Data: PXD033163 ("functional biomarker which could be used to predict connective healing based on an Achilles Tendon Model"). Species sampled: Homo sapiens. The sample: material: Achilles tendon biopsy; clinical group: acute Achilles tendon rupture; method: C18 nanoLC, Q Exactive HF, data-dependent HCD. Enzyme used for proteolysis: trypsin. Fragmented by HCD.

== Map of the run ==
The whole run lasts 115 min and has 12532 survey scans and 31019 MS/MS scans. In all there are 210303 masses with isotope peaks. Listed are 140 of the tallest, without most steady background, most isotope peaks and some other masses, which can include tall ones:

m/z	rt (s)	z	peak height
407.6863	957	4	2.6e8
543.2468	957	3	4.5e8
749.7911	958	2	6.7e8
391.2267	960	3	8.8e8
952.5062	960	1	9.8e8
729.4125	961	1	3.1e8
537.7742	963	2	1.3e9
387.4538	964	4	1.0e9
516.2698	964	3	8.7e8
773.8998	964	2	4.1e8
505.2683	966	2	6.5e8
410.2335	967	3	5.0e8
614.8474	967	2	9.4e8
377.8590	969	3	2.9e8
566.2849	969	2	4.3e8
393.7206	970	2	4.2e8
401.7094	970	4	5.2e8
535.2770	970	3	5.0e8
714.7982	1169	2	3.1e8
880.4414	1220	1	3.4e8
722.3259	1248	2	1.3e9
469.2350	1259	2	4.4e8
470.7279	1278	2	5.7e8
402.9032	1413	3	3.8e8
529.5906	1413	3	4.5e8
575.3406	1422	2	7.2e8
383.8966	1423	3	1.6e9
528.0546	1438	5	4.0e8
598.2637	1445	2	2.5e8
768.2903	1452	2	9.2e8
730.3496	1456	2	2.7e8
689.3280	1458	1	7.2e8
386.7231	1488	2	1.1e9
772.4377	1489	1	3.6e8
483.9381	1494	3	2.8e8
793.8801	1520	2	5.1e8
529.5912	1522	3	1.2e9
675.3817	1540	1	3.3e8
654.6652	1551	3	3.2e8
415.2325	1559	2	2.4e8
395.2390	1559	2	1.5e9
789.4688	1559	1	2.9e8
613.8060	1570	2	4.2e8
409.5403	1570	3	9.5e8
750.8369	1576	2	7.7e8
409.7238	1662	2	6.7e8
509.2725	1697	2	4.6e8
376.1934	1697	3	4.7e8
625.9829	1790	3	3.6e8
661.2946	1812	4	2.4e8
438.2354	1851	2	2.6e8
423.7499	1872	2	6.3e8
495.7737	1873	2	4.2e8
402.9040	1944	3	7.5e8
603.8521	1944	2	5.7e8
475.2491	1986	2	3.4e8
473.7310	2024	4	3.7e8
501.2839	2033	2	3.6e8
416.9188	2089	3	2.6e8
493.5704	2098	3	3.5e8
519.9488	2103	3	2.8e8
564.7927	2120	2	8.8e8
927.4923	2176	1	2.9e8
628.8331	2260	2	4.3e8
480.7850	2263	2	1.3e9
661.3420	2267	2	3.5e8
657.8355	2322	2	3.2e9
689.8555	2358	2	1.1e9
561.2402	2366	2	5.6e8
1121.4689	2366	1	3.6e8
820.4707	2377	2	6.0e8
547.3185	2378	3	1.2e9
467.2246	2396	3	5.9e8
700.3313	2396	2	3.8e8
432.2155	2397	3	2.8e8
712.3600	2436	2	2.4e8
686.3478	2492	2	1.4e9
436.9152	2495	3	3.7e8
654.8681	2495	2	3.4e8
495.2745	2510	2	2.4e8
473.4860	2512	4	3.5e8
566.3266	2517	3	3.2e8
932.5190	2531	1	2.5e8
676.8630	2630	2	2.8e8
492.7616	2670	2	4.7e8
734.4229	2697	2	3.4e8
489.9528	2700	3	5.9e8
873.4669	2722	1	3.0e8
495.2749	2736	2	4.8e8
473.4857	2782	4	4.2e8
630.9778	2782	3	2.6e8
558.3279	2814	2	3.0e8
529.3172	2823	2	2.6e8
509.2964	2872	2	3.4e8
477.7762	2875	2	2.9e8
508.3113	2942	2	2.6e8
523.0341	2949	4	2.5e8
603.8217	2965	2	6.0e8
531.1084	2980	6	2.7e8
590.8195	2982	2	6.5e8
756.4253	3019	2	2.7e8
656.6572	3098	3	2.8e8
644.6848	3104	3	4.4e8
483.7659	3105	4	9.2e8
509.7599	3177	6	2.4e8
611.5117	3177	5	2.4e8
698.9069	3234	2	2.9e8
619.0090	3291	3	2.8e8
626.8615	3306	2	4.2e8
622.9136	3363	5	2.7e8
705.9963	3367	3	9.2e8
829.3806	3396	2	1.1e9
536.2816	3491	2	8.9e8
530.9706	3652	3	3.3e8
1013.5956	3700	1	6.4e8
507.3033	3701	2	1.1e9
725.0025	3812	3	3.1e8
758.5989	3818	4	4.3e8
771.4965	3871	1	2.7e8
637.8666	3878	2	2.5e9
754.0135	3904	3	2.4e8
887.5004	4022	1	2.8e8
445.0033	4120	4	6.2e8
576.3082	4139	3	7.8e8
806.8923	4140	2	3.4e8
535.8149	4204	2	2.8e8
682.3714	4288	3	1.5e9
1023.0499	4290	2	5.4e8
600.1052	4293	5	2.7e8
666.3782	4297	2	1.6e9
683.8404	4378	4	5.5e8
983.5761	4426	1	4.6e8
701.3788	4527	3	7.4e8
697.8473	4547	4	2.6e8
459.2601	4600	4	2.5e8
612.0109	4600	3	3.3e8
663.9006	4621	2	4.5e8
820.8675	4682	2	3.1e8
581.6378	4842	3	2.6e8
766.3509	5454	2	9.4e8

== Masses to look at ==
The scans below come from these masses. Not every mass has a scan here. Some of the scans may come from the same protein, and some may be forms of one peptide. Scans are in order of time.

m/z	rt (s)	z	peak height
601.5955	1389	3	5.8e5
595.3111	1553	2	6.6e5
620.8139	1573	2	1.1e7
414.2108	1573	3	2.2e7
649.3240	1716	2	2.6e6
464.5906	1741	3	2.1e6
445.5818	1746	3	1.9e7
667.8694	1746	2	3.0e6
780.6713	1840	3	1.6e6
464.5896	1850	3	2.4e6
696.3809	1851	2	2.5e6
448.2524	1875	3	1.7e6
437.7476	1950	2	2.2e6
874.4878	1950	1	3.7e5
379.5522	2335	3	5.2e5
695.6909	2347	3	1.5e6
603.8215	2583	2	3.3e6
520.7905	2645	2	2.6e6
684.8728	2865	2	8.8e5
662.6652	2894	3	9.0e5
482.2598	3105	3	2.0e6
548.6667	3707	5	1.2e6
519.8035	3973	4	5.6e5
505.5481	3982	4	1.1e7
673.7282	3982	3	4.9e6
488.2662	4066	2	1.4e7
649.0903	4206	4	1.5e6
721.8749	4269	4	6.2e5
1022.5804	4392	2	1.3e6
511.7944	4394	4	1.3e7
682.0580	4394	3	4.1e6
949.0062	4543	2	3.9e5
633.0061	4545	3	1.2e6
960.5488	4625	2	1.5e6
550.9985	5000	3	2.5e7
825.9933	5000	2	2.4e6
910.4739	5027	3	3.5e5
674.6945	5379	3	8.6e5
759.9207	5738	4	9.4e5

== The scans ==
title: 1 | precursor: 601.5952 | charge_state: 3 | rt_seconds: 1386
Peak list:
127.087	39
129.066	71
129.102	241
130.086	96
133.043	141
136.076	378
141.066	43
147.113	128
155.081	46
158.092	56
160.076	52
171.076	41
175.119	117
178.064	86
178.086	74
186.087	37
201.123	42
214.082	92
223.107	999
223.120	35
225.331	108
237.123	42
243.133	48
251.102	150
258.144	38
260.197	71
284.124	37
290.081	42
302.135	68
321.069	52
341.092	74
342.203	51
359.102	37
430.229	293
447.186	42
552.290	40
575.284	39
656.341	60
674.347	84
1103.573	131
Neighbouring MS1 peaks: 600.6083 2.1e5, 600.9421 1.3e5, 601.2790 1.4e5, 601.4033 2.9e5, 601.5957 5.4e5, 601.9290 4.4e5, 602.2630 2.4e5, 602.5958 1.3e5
Putative IDs:
  SYEC(cam)C(cam)PGYEKVPGEK: probable, 85%
  anything else: unlikely, 15%
Matched peaks:
223.11	a2
136.08	imm(Y)
430.23	y4
129.10	y1-18
251.10	b2
133.04	imm(C(cam))
1103.57	y10
147.11	y1
130.09	y1-17
674.35	int(PGYEKV)
321.07	int(C(cam)C(cam))
155.08	int(PG)
447.19	int(PGYE)
290.08	int(EC(cam))
552.29	y10(2+)
575.28	int(PGYEK)
127.09	int(PG-28)
258.14	y2-18
284.12	int(PGE)

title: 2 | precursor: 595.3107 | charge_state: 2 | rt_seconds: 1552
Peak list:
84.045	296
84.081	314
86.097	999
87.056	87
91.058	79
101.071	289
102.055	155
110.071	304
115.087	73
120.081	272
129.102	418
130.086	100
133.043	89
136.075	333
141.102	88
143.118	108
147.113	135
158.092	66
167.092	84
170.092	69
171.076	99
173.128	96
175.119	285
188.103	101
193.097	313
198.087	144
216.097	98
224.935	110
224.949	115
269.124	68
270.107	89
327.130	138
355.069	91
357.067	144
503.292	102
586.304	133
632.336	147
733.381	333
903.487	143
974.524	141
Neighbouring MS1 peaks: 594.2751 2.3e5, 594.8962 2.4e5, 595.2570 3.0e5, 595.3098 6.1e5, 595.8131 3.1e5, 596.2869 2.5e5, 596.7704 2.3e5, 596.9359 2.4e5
Putative IDs:
  QSAGLTETLNR: confident, 99%
Matched peaks:
86.10	imm(L/I)
733.38	y6
84.05	imm(E-18)
101.07	a1
175.12	y1
102.06	imm(E)
632.34	y5
198.09	b2-18
903.49	y8
974.52	y9
327.13	b4-17
586.30	prec-18(2+)
503.29	y4
188.10	a2
216.10	b2
270.11	b3-17
87.06	imm(N)
269.12	b3-18
158.09	y1-17

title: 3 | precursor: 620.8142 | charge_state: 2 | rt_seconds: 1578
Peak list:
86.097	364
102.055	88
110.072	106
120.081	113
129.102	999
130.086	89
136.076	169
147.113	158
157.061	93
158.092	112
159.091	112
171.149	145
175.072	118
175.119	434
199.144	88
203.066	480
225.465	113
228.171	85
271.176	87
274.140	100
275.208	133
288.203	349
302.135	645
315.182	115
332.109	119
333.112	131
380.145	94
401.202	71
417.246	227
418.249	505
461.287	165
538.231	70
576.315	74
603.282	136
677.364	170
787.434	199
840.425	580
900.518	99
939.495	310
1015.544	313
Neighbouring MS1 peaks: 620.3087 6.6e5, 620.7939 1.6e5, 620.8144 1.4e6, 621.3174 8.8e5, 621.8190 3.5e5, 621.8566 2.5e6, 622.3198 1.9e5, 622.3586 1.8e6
Putative IDs:
  SDVVYTDWKK: confident, 99%
Matched peaks:
129.10	y1-18
302.14	b3
840.43	y6
203.07	b2
939.50	y7
677.36	y5
136.08	imm(Y)
461.29	y3
147.11	y1
275.21	y2
175.07	a2
159.09	imm(W)
274.14	a3
380.15	int(YTD)
130.09	y1-17
576.32	y4
401.20	b4

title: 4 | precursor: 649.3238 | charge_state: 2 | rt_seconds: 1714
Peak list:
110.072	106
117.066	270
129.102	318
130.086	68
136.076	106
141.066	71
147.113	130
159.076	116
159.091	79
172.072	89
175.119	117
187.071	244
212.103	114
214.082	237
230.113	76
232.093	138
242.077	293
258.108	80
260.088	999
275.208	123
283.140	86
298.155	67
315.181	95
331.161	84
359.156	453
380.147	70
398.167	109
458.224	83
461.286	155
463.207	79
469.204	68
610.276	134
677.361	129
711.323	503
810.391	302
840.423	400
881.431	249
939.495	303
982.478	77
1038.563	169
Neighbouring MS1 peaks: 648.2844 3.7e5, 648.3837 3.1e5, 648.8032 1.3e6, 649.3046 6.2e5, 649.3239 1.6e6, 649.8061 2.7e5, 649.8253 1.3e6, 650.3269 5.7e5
Against scan 3, the neutral mass is about 57.02 Da heavier. The peaks in common include that scan's y1, y2, y3, y5, y6 and y7. Shifted by that mass: that scan's b2 to 260.09, b3 to 359.16, b4 to 458.22.
Putative IDs:
  (cam)-SDVVYTDWKK: likely, 70%
  anything else: unlikely, 30%
Matched peaks:
260.09	b2
359.16	b3
840.42	y6
129.10	y1-18
939.50	y7
242.08	b2-18
117.07	a1
1038.56	y8
461.29	y3
232.09	a2
147.11	y1
677.36	y5
275.21	y2
136.08	imm(Y)
315.18	int(WK)
331.16	a3
458.22	b4
159.09	imm(W)
380.15	int(YTD)
130.09	y1-17

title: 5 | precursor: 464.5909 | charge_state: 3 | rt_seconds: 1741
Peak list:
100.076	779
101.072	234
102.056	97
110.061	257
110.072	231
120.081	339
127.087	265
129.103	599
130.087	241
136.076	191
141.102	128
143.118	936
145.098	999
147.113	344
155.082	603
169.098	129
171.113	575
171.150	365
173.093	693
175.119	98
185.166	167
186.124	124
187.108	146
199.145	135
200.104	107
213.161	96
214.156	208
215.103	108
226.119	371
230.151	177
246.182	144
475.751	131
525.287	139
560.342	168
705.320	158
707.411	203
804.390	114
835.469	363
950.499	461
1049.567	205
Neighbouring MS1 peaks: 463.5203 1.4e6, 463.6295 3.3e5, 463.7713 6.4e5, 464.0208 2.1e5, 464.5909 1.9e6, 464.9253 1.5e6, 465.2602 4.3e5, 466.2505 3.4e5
Putative IDs:
  ATAVVDGAFK(cam)EVK: possible, 45%
  ATAVVDGAFKE(cam)VK: unlikely, 25%
  anything else: unlikely, 30%
Matched peaks, assuming the first:
145.10	a2
143.12	int(AV-28)
173.09	b2
155.08	b2-18
129.10	y1-18
171.11	int(AV)
950.50	y8
226.12	b3-18
171.15	int(VV-28)
835.47	y7
147.11	y1
120.08	imm(F)
130.09	y1-17
1049.57	y9
707.41	y5
560.34	y4
187.11	int(VD-28)
246.18	y2
525.29	y9(2+)
199.15	int(VV)
475.75	y8(2+)
215.10	int(VD)
102.06	imm(E)

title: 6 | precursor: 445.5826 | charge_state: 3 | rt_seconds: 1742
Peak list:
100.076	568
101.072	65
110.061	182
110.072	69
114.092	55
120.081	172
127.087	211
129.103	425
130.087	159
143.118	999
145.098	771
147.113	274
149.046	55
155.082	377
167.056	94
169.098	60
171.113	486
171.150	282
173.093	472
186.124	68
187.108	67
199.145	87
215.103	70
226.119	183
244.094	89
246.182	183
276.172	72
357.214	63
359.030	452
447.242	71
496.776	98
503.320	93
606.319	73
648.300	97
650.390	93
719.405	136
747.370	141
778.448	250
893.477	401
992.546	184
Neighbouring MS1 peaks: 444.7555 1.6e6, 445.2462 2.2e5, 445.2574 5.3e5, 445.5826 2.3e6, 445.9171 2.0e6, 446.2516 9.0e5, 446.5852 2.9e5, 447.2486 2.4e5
Putative IDs:
  ATAVVDGAFKEVK: confident, 99%
Matched peaks:
143.12	int(AV-28)
145.10	a2
171.11	int(AV)
173.09	b2
129.10	y1-18
893.48	y8
155.08	b2-18
171.15	int(VV-28)
147.11	y1
778.45	y7
992.55	y9
246.18	y2
226.12	b3-18
120.08	imm(F)
130.09	y1-17
496.78	y9(2+)
503.32	y4
650.39	y5
244.09	int(DGA)
199.15	int(VV)
276.17	int(FK)
447.24	y8(2+)
215.10	int(VD)
187.11	int(VD-28)
357.21	y3-18

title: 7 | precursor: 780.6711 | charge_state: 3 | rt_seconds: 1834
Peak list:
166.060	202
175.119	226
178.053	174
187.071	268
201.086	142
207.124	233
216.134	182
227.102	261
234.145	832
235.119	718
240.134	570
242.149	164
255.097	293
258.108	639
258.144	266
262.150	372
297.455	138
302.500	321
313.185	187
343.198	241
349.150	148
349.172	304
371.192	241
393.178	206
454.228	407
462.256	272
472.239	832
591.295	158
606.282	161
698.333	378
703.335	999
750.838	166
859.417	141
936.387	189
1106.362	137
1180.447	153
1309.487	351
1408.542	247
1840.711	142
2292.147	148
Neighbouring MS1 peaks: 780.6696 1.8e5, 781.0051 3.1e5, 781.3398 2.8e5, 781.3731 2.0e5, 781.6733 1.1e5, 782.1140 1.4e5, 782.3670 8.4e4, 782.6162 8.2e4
Putative IDs:
  (ac)-TEKAPEPHVEEDDDDELDSK: confident, 99%
Matched peaks:
234.15	y2
472.24	b4
454.23	b4-18
698.33	b6
1309.49	y11
349.17	y3
255.10	b2-18
462.26	y4
1408.54	y12
936.39	y8
216.13	y2-18
591.30	y5
1180.45	y10

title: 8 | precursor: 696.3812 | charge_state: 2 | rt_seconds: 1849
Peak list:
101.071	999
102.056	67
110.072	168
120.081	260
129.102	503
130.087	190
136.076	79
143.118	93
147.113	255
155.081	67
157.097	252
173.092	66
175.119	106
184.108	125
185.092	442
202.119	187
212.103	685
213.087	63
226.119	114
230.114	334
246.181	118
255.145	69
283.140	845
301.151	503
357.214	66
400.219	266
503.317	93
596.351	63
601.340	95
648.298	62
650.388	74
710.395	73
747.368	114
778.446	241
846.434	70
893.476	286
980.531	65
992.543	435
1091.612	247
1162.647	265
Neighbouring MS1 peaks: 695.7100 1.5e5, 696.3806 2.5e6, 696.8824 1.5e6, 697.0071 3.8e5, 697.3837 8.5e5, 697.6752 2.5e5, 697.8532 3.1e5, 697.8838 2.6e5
Compared with scan 6, this peptide measures about 57.02 Da heavier. Recurring here: that scan's y1, y2, y4, y5, y7, y8 and y9. Shifted by that mass: that scan's b2 to 230.11.
Putative IDs:
  (cam)-ATAVVDGAFKEVK: likely, 70%
  anything else: unlikely, 30%
Matched peaks:
101.07	a1
283.14	b3-18
212.10	b2-18
301.15	b3
129.10	y1-18
992.54	y9
230.11	b2
893.48	y8
400.22	b4
1162.65	y11
120.08	imm(F)
147.11	y1
1091.61	y10
778.45	y7
130.09	y1-17
202.12	a2
246.18	y2
503.32	y4
650.39	y5
102.06	imm(E)
155.08	int(TA-18)
173.09	int(TA)
357.21	y3-18

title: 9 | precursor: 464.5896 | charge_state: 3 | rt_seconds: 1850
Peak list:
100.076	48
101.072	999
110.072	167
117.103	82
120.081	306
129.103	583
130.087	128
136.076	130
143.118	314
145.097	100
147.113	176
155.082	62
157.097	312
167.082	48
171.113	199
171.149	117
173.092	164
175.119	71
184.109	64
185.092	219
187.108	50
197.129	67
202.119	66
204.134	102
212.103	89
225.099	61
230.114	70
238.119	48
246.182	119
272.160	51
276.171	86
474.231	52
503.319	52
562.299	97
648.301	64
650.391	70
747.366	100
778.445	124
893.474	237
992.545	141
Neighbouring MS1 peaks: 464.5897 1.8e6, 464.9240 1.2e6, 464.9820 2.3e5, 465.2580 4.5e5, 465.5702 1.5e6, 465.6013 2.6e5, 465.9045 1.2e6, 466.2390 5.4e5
Relative to scan 6, this peptide measures about 57.02 Da heavier. Shared peaks include scan 6's y1, y2, y4, y5, y7, y8 and y9. Moved by the same mass: that scan's b2 to 230.11.
Putative IDs:
  (cam)-ATAVVDGAFKEVK: likely, 70%
  anything else: unlikely, 30%
Matched peaks:
101.07	a1
129.10	y1-18
143.12	int(AV-28)
120.08	imm(F)
893.47	y8
171.11	int(AV)
147.11	y1
173.09	int(TA)
992.55	y9
130.09	y1-17
778.45	y7
246.18	y2
145.10	int(TA-28)
212.10	b2-18
276.17	int(FK)
230.11	b2
650.39	y5
202.12	a2
155.08	int(TA-18)
503.32	y4
272.16	int(TAV)

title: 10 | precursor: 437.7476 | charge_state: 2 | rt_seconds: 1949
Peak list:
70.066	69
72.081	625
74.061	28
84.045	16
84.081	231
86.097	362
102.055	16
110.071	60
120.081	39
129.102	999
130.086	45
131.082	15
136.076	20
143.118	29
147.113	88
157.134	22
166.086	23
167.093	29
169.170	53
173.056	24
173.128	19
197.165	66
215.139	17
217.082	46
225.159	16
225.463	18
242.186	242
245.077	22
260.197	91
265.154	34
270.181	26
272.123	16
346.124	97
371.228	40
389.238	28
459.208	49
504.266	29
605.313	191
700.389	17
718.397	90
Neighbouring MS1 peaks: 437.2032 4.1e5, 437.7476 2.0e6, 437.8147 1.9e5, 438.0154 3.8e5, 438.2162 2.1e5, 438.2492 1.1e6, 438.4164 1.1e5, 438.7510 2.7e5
Putative IDs:
  (cam)-VLTDELK: probable, 90%
Matched peaks:
129.10	a1
72.08	imm(V)
86.10	imm(L/I)
242.19	a2
84.08	imm(K-17)
605.31	y5
346.12	int(TDE)
260.20	y2
718.40	y6
147.11	y1
459.21	int(LTDE)
217.08	int(TD)
130.09	y1-17
371.23	b3
504.27	y4
389.24	y3
74.06	imm(T)
270.18	b2
245.08	int(DE)
215.14	int(LT)
700.39	y6-18
84.05	imm(E-18)
102.06	imm(E)

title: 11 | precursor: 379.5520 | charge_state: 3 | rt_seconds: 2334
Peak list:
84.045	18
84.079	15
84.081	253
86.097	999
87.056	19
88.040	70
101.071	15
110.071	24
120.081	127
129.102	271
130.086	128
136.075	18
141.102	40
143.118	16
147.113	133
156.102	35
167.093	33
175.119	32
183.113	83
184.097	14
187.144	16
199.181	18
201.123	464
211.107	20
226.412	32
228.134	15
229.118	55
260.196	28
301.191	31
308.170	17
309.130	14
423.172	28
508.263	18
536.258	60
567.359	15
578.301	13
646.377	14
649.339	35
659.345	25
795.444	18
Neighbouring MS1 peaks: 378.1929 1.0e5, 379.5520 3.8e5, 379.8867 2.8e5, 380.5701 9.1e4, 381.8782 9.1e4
Putative IDs:
  DLLNNH(cam)ILK: probable, 90%
Matched peaks:
86.10	imm(L/I)
201.12	a2
129.10	y1-18
84.08	imm(K-17)
147.11	y1
130.09	y1-17
88.04	a1
536.26	int(LNNH(cam))
229.12	b2
423.17	int(NNH(cam))
260.20	y2
110.07	imm(H)
211.11	b2-18
87.06	imm(N)
795.44	y6
308.17	int(H(cam)I)
187.14	y3(2+)
567.36	y4
228.13	int(LN)
309.13	int(NH(cam))

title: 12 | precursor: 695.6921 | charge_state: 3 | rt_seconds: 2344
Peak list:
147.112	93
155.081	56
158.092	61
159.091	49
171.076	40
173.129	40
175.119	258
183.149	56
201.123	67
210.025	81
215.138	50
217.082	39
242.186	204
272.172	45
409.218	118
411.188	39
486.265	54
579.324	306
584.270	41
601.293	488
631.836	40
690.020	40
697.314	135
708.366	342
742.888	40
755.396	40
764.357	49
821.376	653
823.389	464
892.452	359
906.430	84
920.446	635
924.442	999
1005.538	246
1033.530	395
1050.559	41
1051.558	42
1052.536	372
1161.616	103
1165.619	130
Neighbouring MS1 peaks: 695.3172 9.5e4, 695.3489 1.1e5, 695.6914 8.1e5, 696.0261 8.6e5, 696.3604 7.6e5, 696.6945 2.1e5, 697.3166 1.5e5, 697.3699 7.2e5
Putative IDs:
  RLSEDYGVLKTDEGIAYR: confident, 99%
Matched peaks:
924.44	y8
821.38	b7
920.45	b8
601.29	b5
823.39	y7
1033.53	b9
1052.54	y9
892.45	a8
708.37	y6
579.32	y5
175.12	y1
1005.54	a9
242.19	int(LK)
1165.62	y10
409.22	y3
1161.62	b10
906.43	y8-18
201.12	int(LS)
158.09	y1-17
486.27	b4
764.36	b6
584.27	b5-17
631.84	b11(2+)
690.02	prec-17(3+)
173.13	int(LS-28)
742.89	y13(2+)
411.19	b7(2+)
217.08	int(SE)

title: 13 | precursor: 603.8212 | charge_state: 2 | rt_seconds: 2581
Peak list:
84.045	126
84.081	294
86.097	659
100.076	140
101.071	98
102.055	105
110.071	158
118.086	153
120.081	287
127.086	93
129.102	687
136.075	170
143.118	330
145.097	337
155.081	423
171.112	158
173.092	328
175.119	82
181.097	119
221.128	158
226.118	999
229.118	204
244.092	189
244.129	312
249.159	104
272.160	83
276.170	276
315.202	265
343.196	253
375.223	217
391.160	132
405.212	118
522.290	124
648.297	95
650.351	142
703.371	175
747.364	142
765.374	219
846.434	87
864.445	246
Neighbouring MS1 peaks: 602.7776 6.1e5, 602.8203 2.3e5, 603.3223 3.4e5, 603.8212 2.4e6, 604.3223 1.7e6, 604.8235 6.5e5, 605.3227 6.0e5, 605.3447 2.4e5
Against scan 6, this peptide measures about 128.10 Da lighter. Recurring here: that scan's b2. Moved by the same mass: scan 6's y2 to 118.09 (y1 here), y4 to 375.22 (y3 here), y5 to 522.29 (y4 here), y7 to 650.35 (y6 here), y8 to 765.37 (y7 here).
Putative IDs:
  ATAVVDGAFKEV: confident, 99%
Matched peaks:
226.12	b3-18
155.08	b2-18
145.10	a2
143.12	int(AV-28)
173.09	b2
244.13	b3
84.08	imm(K-17)
120.08	imm(F)
276.17	int(FK)
315.20	a4
343.20	b4
864.45	y8
765.37	y7
375.22	y3
229.12	y2-18
244.09	int(DGA)
171.11	int(AV)
118.09	y1
650.35	y6
747.36	y7-18
100.08	y1-18
391.16	int(DGAF)
84.05	imm(E-18)
522.29	y4
405.21	int(FKE)
102.06	imm(E)
846.43	y8-18
272.16	int(TAV)

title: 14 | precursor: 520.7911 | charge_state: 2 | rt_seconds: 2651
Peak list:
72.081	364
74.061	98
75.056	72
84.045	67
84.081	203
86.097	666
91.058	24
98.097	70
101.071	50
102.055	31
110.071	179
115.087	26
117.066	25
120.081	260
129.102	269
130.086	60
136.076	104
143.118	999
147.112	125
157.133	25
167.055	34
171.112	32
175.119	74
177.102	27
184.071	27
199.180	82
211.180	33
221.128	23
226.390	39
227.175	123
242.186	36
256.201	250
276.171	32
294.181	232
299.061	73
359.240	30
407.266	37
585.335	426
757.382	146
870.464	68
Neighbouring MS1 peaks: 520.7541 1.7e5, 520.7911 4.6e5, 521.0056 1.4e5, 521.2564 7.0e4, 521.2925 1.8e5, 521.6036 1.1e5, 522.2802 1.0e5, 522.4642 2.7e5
Putative IDs:
  (cam)-ILGDPEALR: probable, 90%
Matched peaks:
143.12	a1
86.10	imm(L/I)
585.34	y5
256.20	a2
757.38	y7
175.12	y1
870.46	y8
84.05	imm(E-18)
171.11	b1
102.06	imm(E)
359.24	y3

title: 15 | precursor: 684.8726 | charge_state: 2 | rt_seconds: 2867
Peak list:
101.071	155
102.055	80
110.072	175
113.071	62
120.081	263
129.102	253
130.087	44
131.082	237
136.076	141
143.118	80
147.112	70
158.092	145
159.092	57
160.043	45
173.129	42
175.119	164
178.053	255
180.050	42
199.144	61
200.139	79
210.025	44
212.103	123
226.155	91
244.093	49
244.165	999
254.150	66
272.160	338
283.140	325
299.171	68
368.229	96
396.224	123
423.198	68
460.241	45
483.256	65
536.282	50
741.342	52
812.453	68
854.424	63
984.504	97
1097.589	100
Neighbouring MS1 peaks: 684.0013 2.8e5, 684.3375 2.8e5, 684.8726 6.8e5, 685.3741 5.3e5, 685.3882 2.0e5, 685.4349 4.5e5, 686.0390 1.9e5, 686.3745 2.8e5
Putative IDs:
  (cam)-TLLGDGPVVTDPK: likely, 65%
  anything else: unlikely, 35%
Matched peaks:
244.17	y2
272.16	b2
129.10	y1-18
131.08	a1
1097.59	y11
984.50	y10
226.16	y2-18
147.11	y1
812.45	y8
254.15	b2-18
460.24	y4
130.09	y1-17

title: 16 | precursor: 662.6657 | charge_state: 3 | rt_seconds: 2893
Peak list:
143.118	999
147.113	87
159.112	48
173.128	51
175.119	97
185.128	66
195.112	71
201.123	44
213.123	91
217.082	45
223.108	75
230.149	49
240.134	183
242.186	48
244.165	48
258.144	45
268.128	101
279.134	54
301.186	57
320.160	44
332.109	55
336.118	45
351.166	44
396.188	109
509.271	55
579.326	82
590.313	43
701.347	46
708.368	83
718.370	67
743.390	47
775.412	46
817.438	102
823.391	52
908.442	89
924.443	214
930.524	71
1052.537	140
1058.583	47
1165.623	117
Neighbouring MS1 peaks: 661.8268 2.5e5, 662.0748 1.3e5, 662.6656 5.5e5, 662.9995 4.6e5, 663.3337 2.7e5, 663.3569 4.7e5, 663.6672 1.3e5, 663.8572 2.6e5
Compared with scan 12, this peptide measures about 99.08 Da lighter. Recurring here: that scan's y1, y5, y6, y7, y8, y9 and y10.
Putative IDs:
  (cam)-LSEDYGVLKTDEGIAYR: probable, 85%
  anything else: unlikely, 15%
Matched peaks:
143.12	a1
924.44	y8
240.13	b2-18
1052.54	y9
1165.62	y10
175.12	y1
908.44	y16(2+)
708.37	y6
579.33	y5
185.13	int(IA)
332.11	int(SED)
823.39	y7
230.15	a2
242.19	int(LK)
258.14	b2
217.08	int(SE)
336.12	int(DYG)
320.16	int(YGV)

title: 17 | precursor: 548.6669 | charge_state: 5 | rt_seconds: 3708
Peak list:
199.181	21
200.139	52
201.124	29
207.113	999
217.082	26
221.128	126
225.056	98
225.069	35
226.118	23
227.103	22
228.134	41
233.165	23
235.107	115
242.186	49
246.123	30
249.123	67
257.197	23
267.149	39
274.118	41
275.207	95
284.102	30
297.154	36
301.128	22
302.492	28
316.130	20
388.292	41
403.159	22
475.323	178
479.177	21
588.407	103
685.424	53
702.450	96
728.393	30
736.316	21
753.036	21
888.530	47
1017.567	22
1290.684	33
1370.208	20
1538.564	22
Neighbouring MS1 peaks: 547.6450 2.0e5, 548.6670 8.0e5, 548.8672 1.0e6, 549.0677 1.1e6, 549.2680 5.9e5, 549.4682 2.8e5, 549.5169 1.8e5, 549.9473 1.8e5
Putative IDs:
  SFFTDDDKQDHLSWEWNLSIKK: probable, 90%
Matched peaks:
207.11	a2
475.32	y4
221.13	int(FT-28)
235.11	b2
588.41	y5
702.45	y6
275.21	y2
249.12	int(FT)
685.42	y6-17
200.14	int(NL-28)
242.19	int(IK)
888.53	y7
274.12	int(SW)
388.29	y3
228.13	int(NL)
1290.68	y10
246.12	int(SW-28)
201.12	int(LS)
217.08	int(TD)
257.20	y2-18
301.13	int(WN)
403.16	int(SWE)
1017.57	y8
479.18	int(FTDD)
753.04	y18(3+)
316.13	int(WE)

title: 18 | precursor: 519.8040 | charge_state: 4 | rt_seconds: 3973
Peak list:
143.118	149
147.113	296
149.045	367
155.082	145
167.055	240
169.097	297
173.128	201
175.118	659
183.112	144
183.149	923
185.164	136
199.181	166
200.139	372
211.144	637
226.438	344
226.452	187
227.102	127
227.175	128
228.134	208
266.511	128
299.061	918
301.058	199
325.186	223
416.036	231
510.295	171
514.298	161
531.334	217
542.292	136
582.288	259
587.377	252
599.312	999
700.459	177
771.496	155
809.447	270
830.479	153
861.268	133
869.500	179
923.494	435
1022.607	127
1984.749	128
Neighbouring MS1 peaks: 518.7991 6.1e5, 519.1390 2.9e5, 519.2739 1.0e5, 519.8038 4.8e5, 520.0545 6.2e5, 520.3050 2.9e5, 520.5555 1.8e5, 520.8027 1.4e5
Putative IDs:
  (cam)-KEGGLGPLNIPLLADVTRR: unlikely, 35%
  anything else: likely, 65%
Matched peaks:
599.31	b6
175.12	y1
923.49	b9
809.45	b8
582.29	b6-17
325.19	int(PLN)
531.33	y4
228.13	int(GGL)
514.30	a5
830.48	y7
542.29	b5
1022.61	y9-18

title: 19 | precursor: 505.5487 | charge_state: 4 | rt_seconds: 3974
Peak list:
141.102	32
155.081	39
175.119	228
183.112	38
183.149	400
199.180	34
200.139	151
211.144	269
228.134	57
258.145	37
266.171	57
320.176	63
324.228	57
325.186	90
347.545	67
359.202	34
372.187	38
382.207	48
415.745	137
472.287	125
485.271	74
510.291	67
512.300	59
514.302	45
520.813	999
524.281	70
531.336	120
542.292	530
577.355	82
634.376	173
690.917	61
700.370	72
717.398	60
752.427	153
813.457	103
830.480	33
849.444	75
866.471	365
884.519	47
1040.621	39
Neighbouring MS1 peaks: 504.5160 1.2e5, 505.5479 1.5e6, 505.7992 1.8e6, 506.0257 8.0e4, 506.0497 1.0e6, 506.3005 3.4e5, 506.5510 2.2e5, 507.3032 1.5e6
Putative IDs:
  KEGGLGPLNIPLLADVTRR: confident, 99%
Matched peaks:
520.81	y9(2+)
542.29	b6
183.15	int(PL-28)
866.47	b9
211.14	int(PL)
175.12	y1
634.38	y11(2+)
752.43	b8
200.14	int(LN-28)
415.75	y7(2+)
472.29	y8(2+)
531.34	y4
813.46	y7-17
325.19	int(PLN)
577.36	y10(2+)
849.44	b9-17
485.27	b5
700.37	y6-17
524.28	b6-18
347.55	y9(3+)
510.29	int(PLLAD)
320.18	b7(2+)
690.92	y12(2+)
717.40	y6
266.17	y4(2+)
228.13	int(LN)
324.23	int(IPL)
382.21	int(GPLN)
1040.62	y9
155.08	int(GP)
372.19	b4
258.15	b2
359.20	y6(2+)
830.48	y7

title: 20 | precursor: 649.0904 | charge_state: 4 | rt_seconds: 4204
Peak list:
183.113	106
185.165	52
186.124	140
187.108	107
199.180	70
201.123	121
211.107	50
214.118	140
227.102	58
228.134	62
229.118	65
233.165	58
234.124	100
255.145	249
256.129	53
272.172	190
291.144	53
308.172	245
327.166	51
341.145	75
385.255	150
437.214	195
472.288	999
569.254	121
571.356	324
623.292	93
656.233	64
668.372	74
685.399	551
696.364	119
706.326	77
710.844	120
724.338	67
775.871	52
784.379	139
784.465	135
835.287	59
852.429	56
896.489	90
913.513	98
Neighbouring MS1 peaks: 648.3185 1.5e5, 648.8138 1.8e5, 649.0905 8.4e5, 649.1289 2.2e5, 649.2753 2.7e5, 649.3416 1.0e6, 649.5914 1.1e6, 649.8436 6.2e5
Putative IDs:
  (cam)-LHEWTKPENLDFIEVNVSLPR: possible, 55%
  LH(cam)EWTKPENLDFIEVNVSLPR: unlikely, 15%
  anything else: unlikely, 30%
Matched peaks, assuming the first:
472.29	y4
685.40	y6
571.36	y5
255.15	y2-17
308.17	b2
437.21	b3
272.17	y2
385.26	y3
186.12	int(VN-28)
214.12	int(VN)
784.38	b12(2+)
784.47	y7
569.25	int(PENLD)
201.12	int(SL)
710.84	b11(2+)
187.11	int(VS)
183.11	int(SL-18)
913.51	y8
623.29	b4
896.49	y8-17
706.33	b5-18
341.15	int(PEN)
668.37	y6-17
724.34	b5
229.12	int(LD)
228.13	y4-17(2+)
227.10	int(PE)
852.43	b6
775.87	b12-17(2+)

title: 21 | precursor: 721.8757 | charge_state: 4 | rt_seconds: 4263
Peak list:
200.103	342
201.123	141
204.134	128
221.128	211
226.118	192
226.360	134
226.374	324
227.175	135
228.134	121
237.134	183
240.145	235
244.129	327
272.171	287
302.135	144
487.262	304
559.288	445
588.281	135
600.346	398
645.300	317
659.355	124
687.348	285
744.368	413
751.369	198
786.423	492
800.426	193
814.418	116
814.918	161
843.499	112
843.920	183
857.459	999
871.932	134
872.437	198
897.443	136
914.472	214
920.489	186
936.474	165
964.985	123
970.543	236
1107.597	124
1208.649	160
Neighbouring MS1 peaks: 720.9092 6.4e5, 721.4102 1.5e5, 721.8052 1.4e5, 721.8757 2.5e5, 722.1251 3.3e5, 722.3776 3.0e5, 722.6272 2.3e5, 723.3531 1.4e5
Putative IDs: none found

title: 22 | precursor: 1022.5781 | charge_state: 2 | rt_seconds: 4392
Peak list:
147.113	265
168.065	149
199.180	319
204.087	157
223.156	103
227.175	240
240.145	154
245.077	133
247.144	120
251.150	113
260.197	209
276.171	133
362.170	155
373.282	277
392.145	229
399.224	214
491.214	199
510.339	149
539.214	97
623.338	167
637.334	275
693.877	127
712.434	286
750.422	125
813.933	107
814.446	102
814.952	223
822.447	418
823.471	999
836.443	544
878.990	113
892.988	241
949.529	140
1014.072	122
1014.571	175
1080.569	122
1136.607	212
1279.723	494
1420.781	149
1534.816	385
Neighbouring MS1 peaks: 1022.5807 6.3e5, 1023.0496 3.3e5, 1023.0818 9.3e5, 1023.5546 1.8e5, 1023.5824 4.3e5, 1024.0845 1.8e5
Putative IDs:
  ILGDPEALRDLLNNHILK: probable, 90%
Matched peaks:
823.47	y14(2+)
836.44	b15(2+)
1534.82	b14
199.18	a2
373.28	y3
147.11	y1
892.99	b16(2+)
227.18	b2
814.95	y14-17(2+)
399.22	b4
260.20	y2
1014.57	prec-17(2+) iso1
510.34	y4
1420.78	b13
949.53	b17(2+)
1080.57	b10
1014.07	prec-17(2+)
251.15	int(HI)
223.16	int(HI-28)
Further peaks fit a co-eluting peptide: VFDEFKPLVEEPQNLIK/2 at m/z 1023.05, with b2 247.14, b3 362.17, b4 491.21, y6 712.43, y11 1279.72

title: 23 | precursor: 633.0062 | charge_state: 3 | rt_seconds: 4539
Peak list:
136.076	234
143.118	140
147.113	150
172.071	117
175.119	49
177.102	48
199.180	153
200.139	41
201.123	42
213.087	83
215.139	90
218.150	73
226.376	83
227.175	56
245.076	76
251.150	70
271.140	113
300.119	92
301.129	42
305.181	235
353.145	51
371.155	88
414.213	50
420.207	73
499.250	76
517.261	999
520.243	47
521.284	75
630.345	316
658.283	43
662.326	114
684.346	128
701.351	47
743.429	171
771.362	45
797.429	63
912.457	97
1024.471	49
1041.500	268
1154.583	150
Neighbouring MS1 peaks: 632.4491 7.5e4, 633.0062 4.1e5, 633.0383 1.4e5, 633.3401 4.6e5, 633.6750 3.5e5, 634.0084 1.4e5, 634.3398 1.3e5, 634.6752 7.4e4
Putative IDs:
  NGVIHYIDELLIPDSAK: confident, 99%
Matched peaks:
517.26	y5
630.35	y6
1041.50	b9
305.18	y3
136.08	imm(Y)
743.43	y7
199.18	int(LL-28)
147.11	y1
1154.58	b10
684.35	b6
172.07	b2
271.14	b3
912.46	b8
300.12	int(PDS)
371.16	int(PDSA)
213.09	int(PD)
499.25	y5-18
245.08	int(DE)
521.28	b5
420.21	y4
218.15	y2
251.15	int(IH)
797.43	b7
227.18	int(LL)
414.21	int(IHY)
1024.47	b9-17
301.13	int(HY)
201.12	y2-17
200.14	y2-18

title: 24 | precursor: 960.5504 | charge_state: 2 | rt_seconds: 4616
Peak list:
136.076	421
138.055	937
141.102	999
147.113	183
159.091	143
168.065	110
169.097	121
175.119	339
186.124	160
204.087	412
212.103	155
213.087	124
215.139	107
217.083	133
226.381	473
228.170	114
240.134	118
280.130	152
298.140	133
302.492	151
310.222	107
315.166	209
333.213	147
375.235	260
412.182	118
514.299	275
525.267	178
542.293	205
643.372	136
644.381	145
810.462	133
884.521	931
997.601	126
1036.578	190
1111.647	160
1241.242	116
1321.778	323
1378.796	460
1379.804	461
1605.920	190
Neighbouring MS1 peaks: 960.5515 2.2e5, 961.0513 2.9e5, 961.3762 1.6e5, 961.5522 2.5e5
Putative IDs:
  (cam)-KEGGLGPLNIPLLADVTR: possible, 60%
  K(cam)EGGLGPLNIPLLADVTR: unlikely, 25%
Matched peaks, assuming the first:
884.52	y8
1379.80	y13 iso1
1378.80	y13
175.12	y1
1321.78	y12
514.30	a5
375.24	y3
315.17	b2
542.29	b5
1036.58	b10
1605.92	y16
525.27	b5-17
1111.65	y10
186.12	b1
298.14	b2-17
997.60	y9
412.18	b4-17

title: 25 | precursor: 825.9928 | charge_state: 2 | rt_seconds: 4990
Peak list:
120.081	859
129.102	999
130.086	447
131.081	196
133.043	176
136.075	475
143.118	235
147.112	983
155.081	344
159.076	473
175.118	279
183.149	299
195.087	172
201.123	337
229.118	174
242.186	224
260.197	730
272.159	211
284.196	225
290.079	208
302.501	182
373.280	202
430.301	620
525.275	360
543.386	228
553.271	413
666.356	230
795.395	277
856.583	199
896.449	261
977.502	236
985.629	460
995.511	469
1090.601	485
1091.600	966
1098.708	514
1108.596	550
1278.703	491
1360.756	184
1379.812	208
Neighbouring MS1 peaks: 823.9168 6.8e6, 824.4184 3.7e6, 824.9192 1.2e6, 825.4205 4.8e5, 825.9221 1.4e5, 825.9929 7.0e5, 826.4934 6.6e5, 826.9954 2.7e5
Putative IDs:
  SALSGHLETVILGLLK: confident, 99%
Matched peaks:
129.10	y1-18
147.11	y1
260.20	y2
430.30	y4
1108.60	b11
1098.71	y10
1278.70	b13
159.08	b2
995.51	b10
985.63	y9
130.09	y1-17
553.27	b6
525.28	a6
201.12	int(LS)
795.40	b8
896.45	b9
977.50	b10-18
666.36	b7
543.39	y5
284.20	int(ILG)
242.19	y2-18
272.16	b3
1379.81	y13
373.28	y3
856.58	y8
131.08	a2
195.09	int(GH)

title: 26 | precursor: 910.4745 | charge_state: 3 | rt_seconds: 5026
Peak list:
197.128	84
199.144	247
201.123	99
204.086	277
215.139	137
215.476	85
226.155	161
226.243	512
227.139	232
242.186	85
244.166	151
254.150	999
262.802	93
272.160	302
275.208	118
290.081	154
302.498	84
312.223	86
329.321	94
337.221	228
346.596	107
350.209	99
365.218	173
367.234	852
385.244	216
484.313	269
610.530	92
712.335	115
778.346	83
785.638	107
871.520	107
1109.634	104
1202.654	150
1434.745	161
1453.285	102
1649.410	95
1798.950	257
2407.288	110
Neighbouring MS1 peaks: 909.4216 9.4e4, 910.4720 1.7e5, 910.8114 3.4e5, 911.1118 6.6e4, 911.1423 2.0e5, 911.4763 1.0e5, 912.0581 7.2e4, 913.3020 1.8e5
Putative IDs:
  (cam)-LTLVC(cam)ESAPGPITMDLTGDLEALKK: possible, 40%
  anything else: possible, 60%
Matched peaks:
254.15	b2-18
367.23	b3-18
272.16	b2
484.31	b4
1798.95	y17
385.24	b3
365.22	int(PGPI)
1434.75	y13
290.08	int(C(cam)E)
244.17	a2
1202.65	y11
215.14	int(TL)
275.21	y2
242.19	int(LK)
197.13	int(TL-18)

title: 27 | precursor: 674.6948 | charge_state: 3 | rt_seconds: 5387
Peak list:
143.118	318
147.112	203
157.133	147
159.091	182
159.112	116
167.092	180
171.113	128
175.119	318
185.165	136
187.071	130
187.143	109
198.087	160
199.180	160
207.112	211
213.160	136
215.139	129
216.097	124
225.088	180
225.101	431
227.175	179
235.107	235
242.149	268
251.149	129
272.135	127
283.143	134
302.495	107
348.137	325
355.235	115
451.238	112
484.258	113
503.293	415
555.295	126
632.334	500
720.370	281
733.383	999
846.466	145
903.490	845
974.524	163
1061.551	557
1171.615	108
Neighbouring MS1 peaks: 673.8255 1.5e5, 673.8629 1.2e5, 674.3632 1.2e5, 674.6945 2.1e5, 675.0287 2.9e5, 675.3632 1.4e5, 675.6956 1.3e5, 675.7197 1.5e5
Relative to scan 2, the neutral mass is about 832.46 Da heavier. The peaks in common include that scan's y1, y4, y5, y6, y8 and y9.
Putative IDs:
  FSMLVAAIQSAGLTETLNR: confident, 99%
Matched peaks:
733.38	y6
903.49	y8
1061.55	y10
632.33	y5
503.29	y4
348.14	b3-18
175.12	y1
143.12	int(VA-28)
720.37	b7
242.15	int(IQ)
235.11	b2
207.11	a2
974.52	y9
198.09	int(QS-18)
846.47	y7
213.16	int(LV)
185.17	int(LV-28)
215.14	int(LT)
171.11	int(VA)
272.14	y2-17
216.10	int(QS)
355.24	int(LVAA)
187.14	int(LT-28)

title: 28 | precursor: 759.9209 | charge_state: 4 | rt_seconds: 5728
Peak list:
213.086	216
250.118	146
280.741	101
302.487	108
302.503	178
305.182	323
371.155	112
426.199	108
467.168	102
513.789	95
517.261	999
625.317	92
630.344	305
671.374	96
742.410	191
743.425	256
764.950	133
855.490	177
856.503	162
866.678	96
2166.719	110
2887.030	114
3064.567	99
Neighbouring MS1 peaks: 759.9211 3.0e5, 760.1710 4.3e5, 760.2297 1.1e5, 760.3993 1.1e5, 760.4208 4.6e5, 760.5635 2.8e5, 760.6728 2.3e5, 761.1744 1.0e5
Against scan 23, this peptide measures about 1139.66 Da heavier. The peaks in common include scan 23's y3, y5, y6 and y7.
Putative IDs:
  AIISNKDILATNGVIHYIDELLIPDSAK: probable, 90%
Matched peaks:
517.26	y5
305.18	y3
630.34	y6
743.43	y7
213.09	int(PD)
742.41	b7
855.49	b8
856.50	y8
371.16	int(PDSA)

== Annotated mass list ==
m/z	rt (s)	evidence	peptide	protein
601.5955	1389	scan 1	SYEC(cam)C(cam)PGYEKVPGEK	TGFBI
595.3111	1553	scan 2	QSAGLTETLNR	TGFBI
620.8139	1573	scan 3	SDVVYTDWKK	ORM1
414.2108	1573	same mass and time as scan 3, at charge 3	SDVVYTDWKK	ORM1
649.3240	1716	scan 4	(cam)-SDVVYTDWKK (uncertain)	ORM1, if the peptide is right
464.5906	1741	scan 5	ATAVVDGAFK(cam)EVK (only a guess)	PRDX2, if the peptide is right
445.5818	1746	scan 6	ATAVVDGAFKEVK	PRDX2
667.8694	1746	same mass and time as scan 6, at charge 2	ATAVVDGAFKEVK	PRDX2
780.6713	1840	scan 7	(ac)-TEKAPEPHVEEDDDDELDSK	ARHGDIB
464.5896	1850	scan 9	(cam)-ATAVVDGAFKEVK (uncertain)	PRDX2, if the peptide is right
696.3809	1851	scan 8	(cam)-ATAVVDGAFKEVK (uncertain)	PRDX2, if the peptide is right
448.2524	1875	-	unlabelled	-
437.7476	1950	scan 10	(cam)-VLTDELK	TGFBI
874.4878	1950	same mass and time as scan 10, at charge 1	(cam)-VLTDELK	TGFBI
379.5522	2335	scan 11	DLLNNH(cam)ILK	TGFBI
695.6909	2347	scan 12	RLSEDYGVLKTDEGIAYR	PRDX2
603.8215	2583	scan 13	ATAVVDGAFKEV	PRDX2
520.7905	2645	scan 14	(cam)-ILGDPEALR	TGFBI
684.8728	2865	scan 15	(cam)-TLLGDGPVVTDPK (uncertain)	ARHGDIB, if the peptide is right
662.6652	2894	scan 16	(cam)-LSEDYGVLKTDEGIAYR	PRDX2
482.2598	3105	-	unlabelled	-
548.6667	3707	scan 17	SFFTDDDKQDHLSWEWNLSIKK	ARHGDIB
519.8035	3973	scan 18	(cam)-KEGGLGPLNIPLLADVTRR (only a guess)	PRDX2, if the peptide is right
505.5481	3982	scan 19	KEGGLGPLNIPLLADVTRR	PRDX2
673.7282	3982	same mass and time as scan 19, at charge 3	KEGGLGPLNIPLLADVTRR	PRDX2
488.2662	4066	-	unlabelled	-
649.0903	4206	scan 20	(cam)-LHEWTKPENLDFIEVNVSLPR (uncertain)	SERPINB1, if the peptide is right
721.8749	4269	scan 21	unlabelled	-
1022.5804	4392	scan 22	ILGDPEALRDLLNNHILK	TGFBI
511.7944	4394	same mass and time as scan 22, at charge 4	ILGDPEALRDLLNNHILK	TGFBI
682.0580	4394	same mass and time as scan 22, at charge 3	ILGDPEALRDLLNNHILK	TGFBI
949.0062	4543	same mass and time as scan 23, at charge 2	NGVIHYIDELLIPDSAK	TGFBI
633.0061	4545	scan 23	NGVIHYIDELLIPDSAK	TGFBI
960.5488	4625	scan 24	(cam)-KEGGLGPLNIPLLADVTR (site uncertain)	PRDX2
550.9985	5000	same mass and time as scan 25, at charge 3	SALSGHLETVILGLLK	ANXA2 (or a close relative)
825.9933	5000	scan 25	SALSGHLETVILGLLK	ANXA2 (or a close relative)
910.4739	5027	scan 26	(cam)-LTLVC(cam)ESAPGPITMDLTGDLEALKK (only a guess)	ARHGDIB, if the peptide is right
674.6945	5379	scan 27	FSMLVAAIQSAGLTETLNR	TGFBI
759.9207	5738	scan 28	AIISNKDILATNGVIHYIDELLIPDSAK	TGFBI

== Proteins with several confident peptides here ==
- Scans 1, 2, 10, 11, 14, 22, 23, 27 and 28: 9 peptides of Transforming growth factor-beta-induced protein ig-h3 (TGFBI, Q15582). These scans cover residues 81-95, 180-186, 296-313, 350-377 and 515-533 of its 683 residues.
- Scans 6, 12, 13, 16, 19 and 24: 6 peptides of Peroxiredoxin-2 (PRDX2, P32119). These scans cover residues 17-29 and 92-127 of its 198 residues. Scans 5, 8, 9 and 18 may belong here too.
- Scans 7 and 17: 2 peptides of Rho GDP-dissociation inhibitor 2 (ARHGDIB, P52566). These scans cover residues 2-21 and 176-197 of its 201 residues. Scans 15 and 26 may belong here too.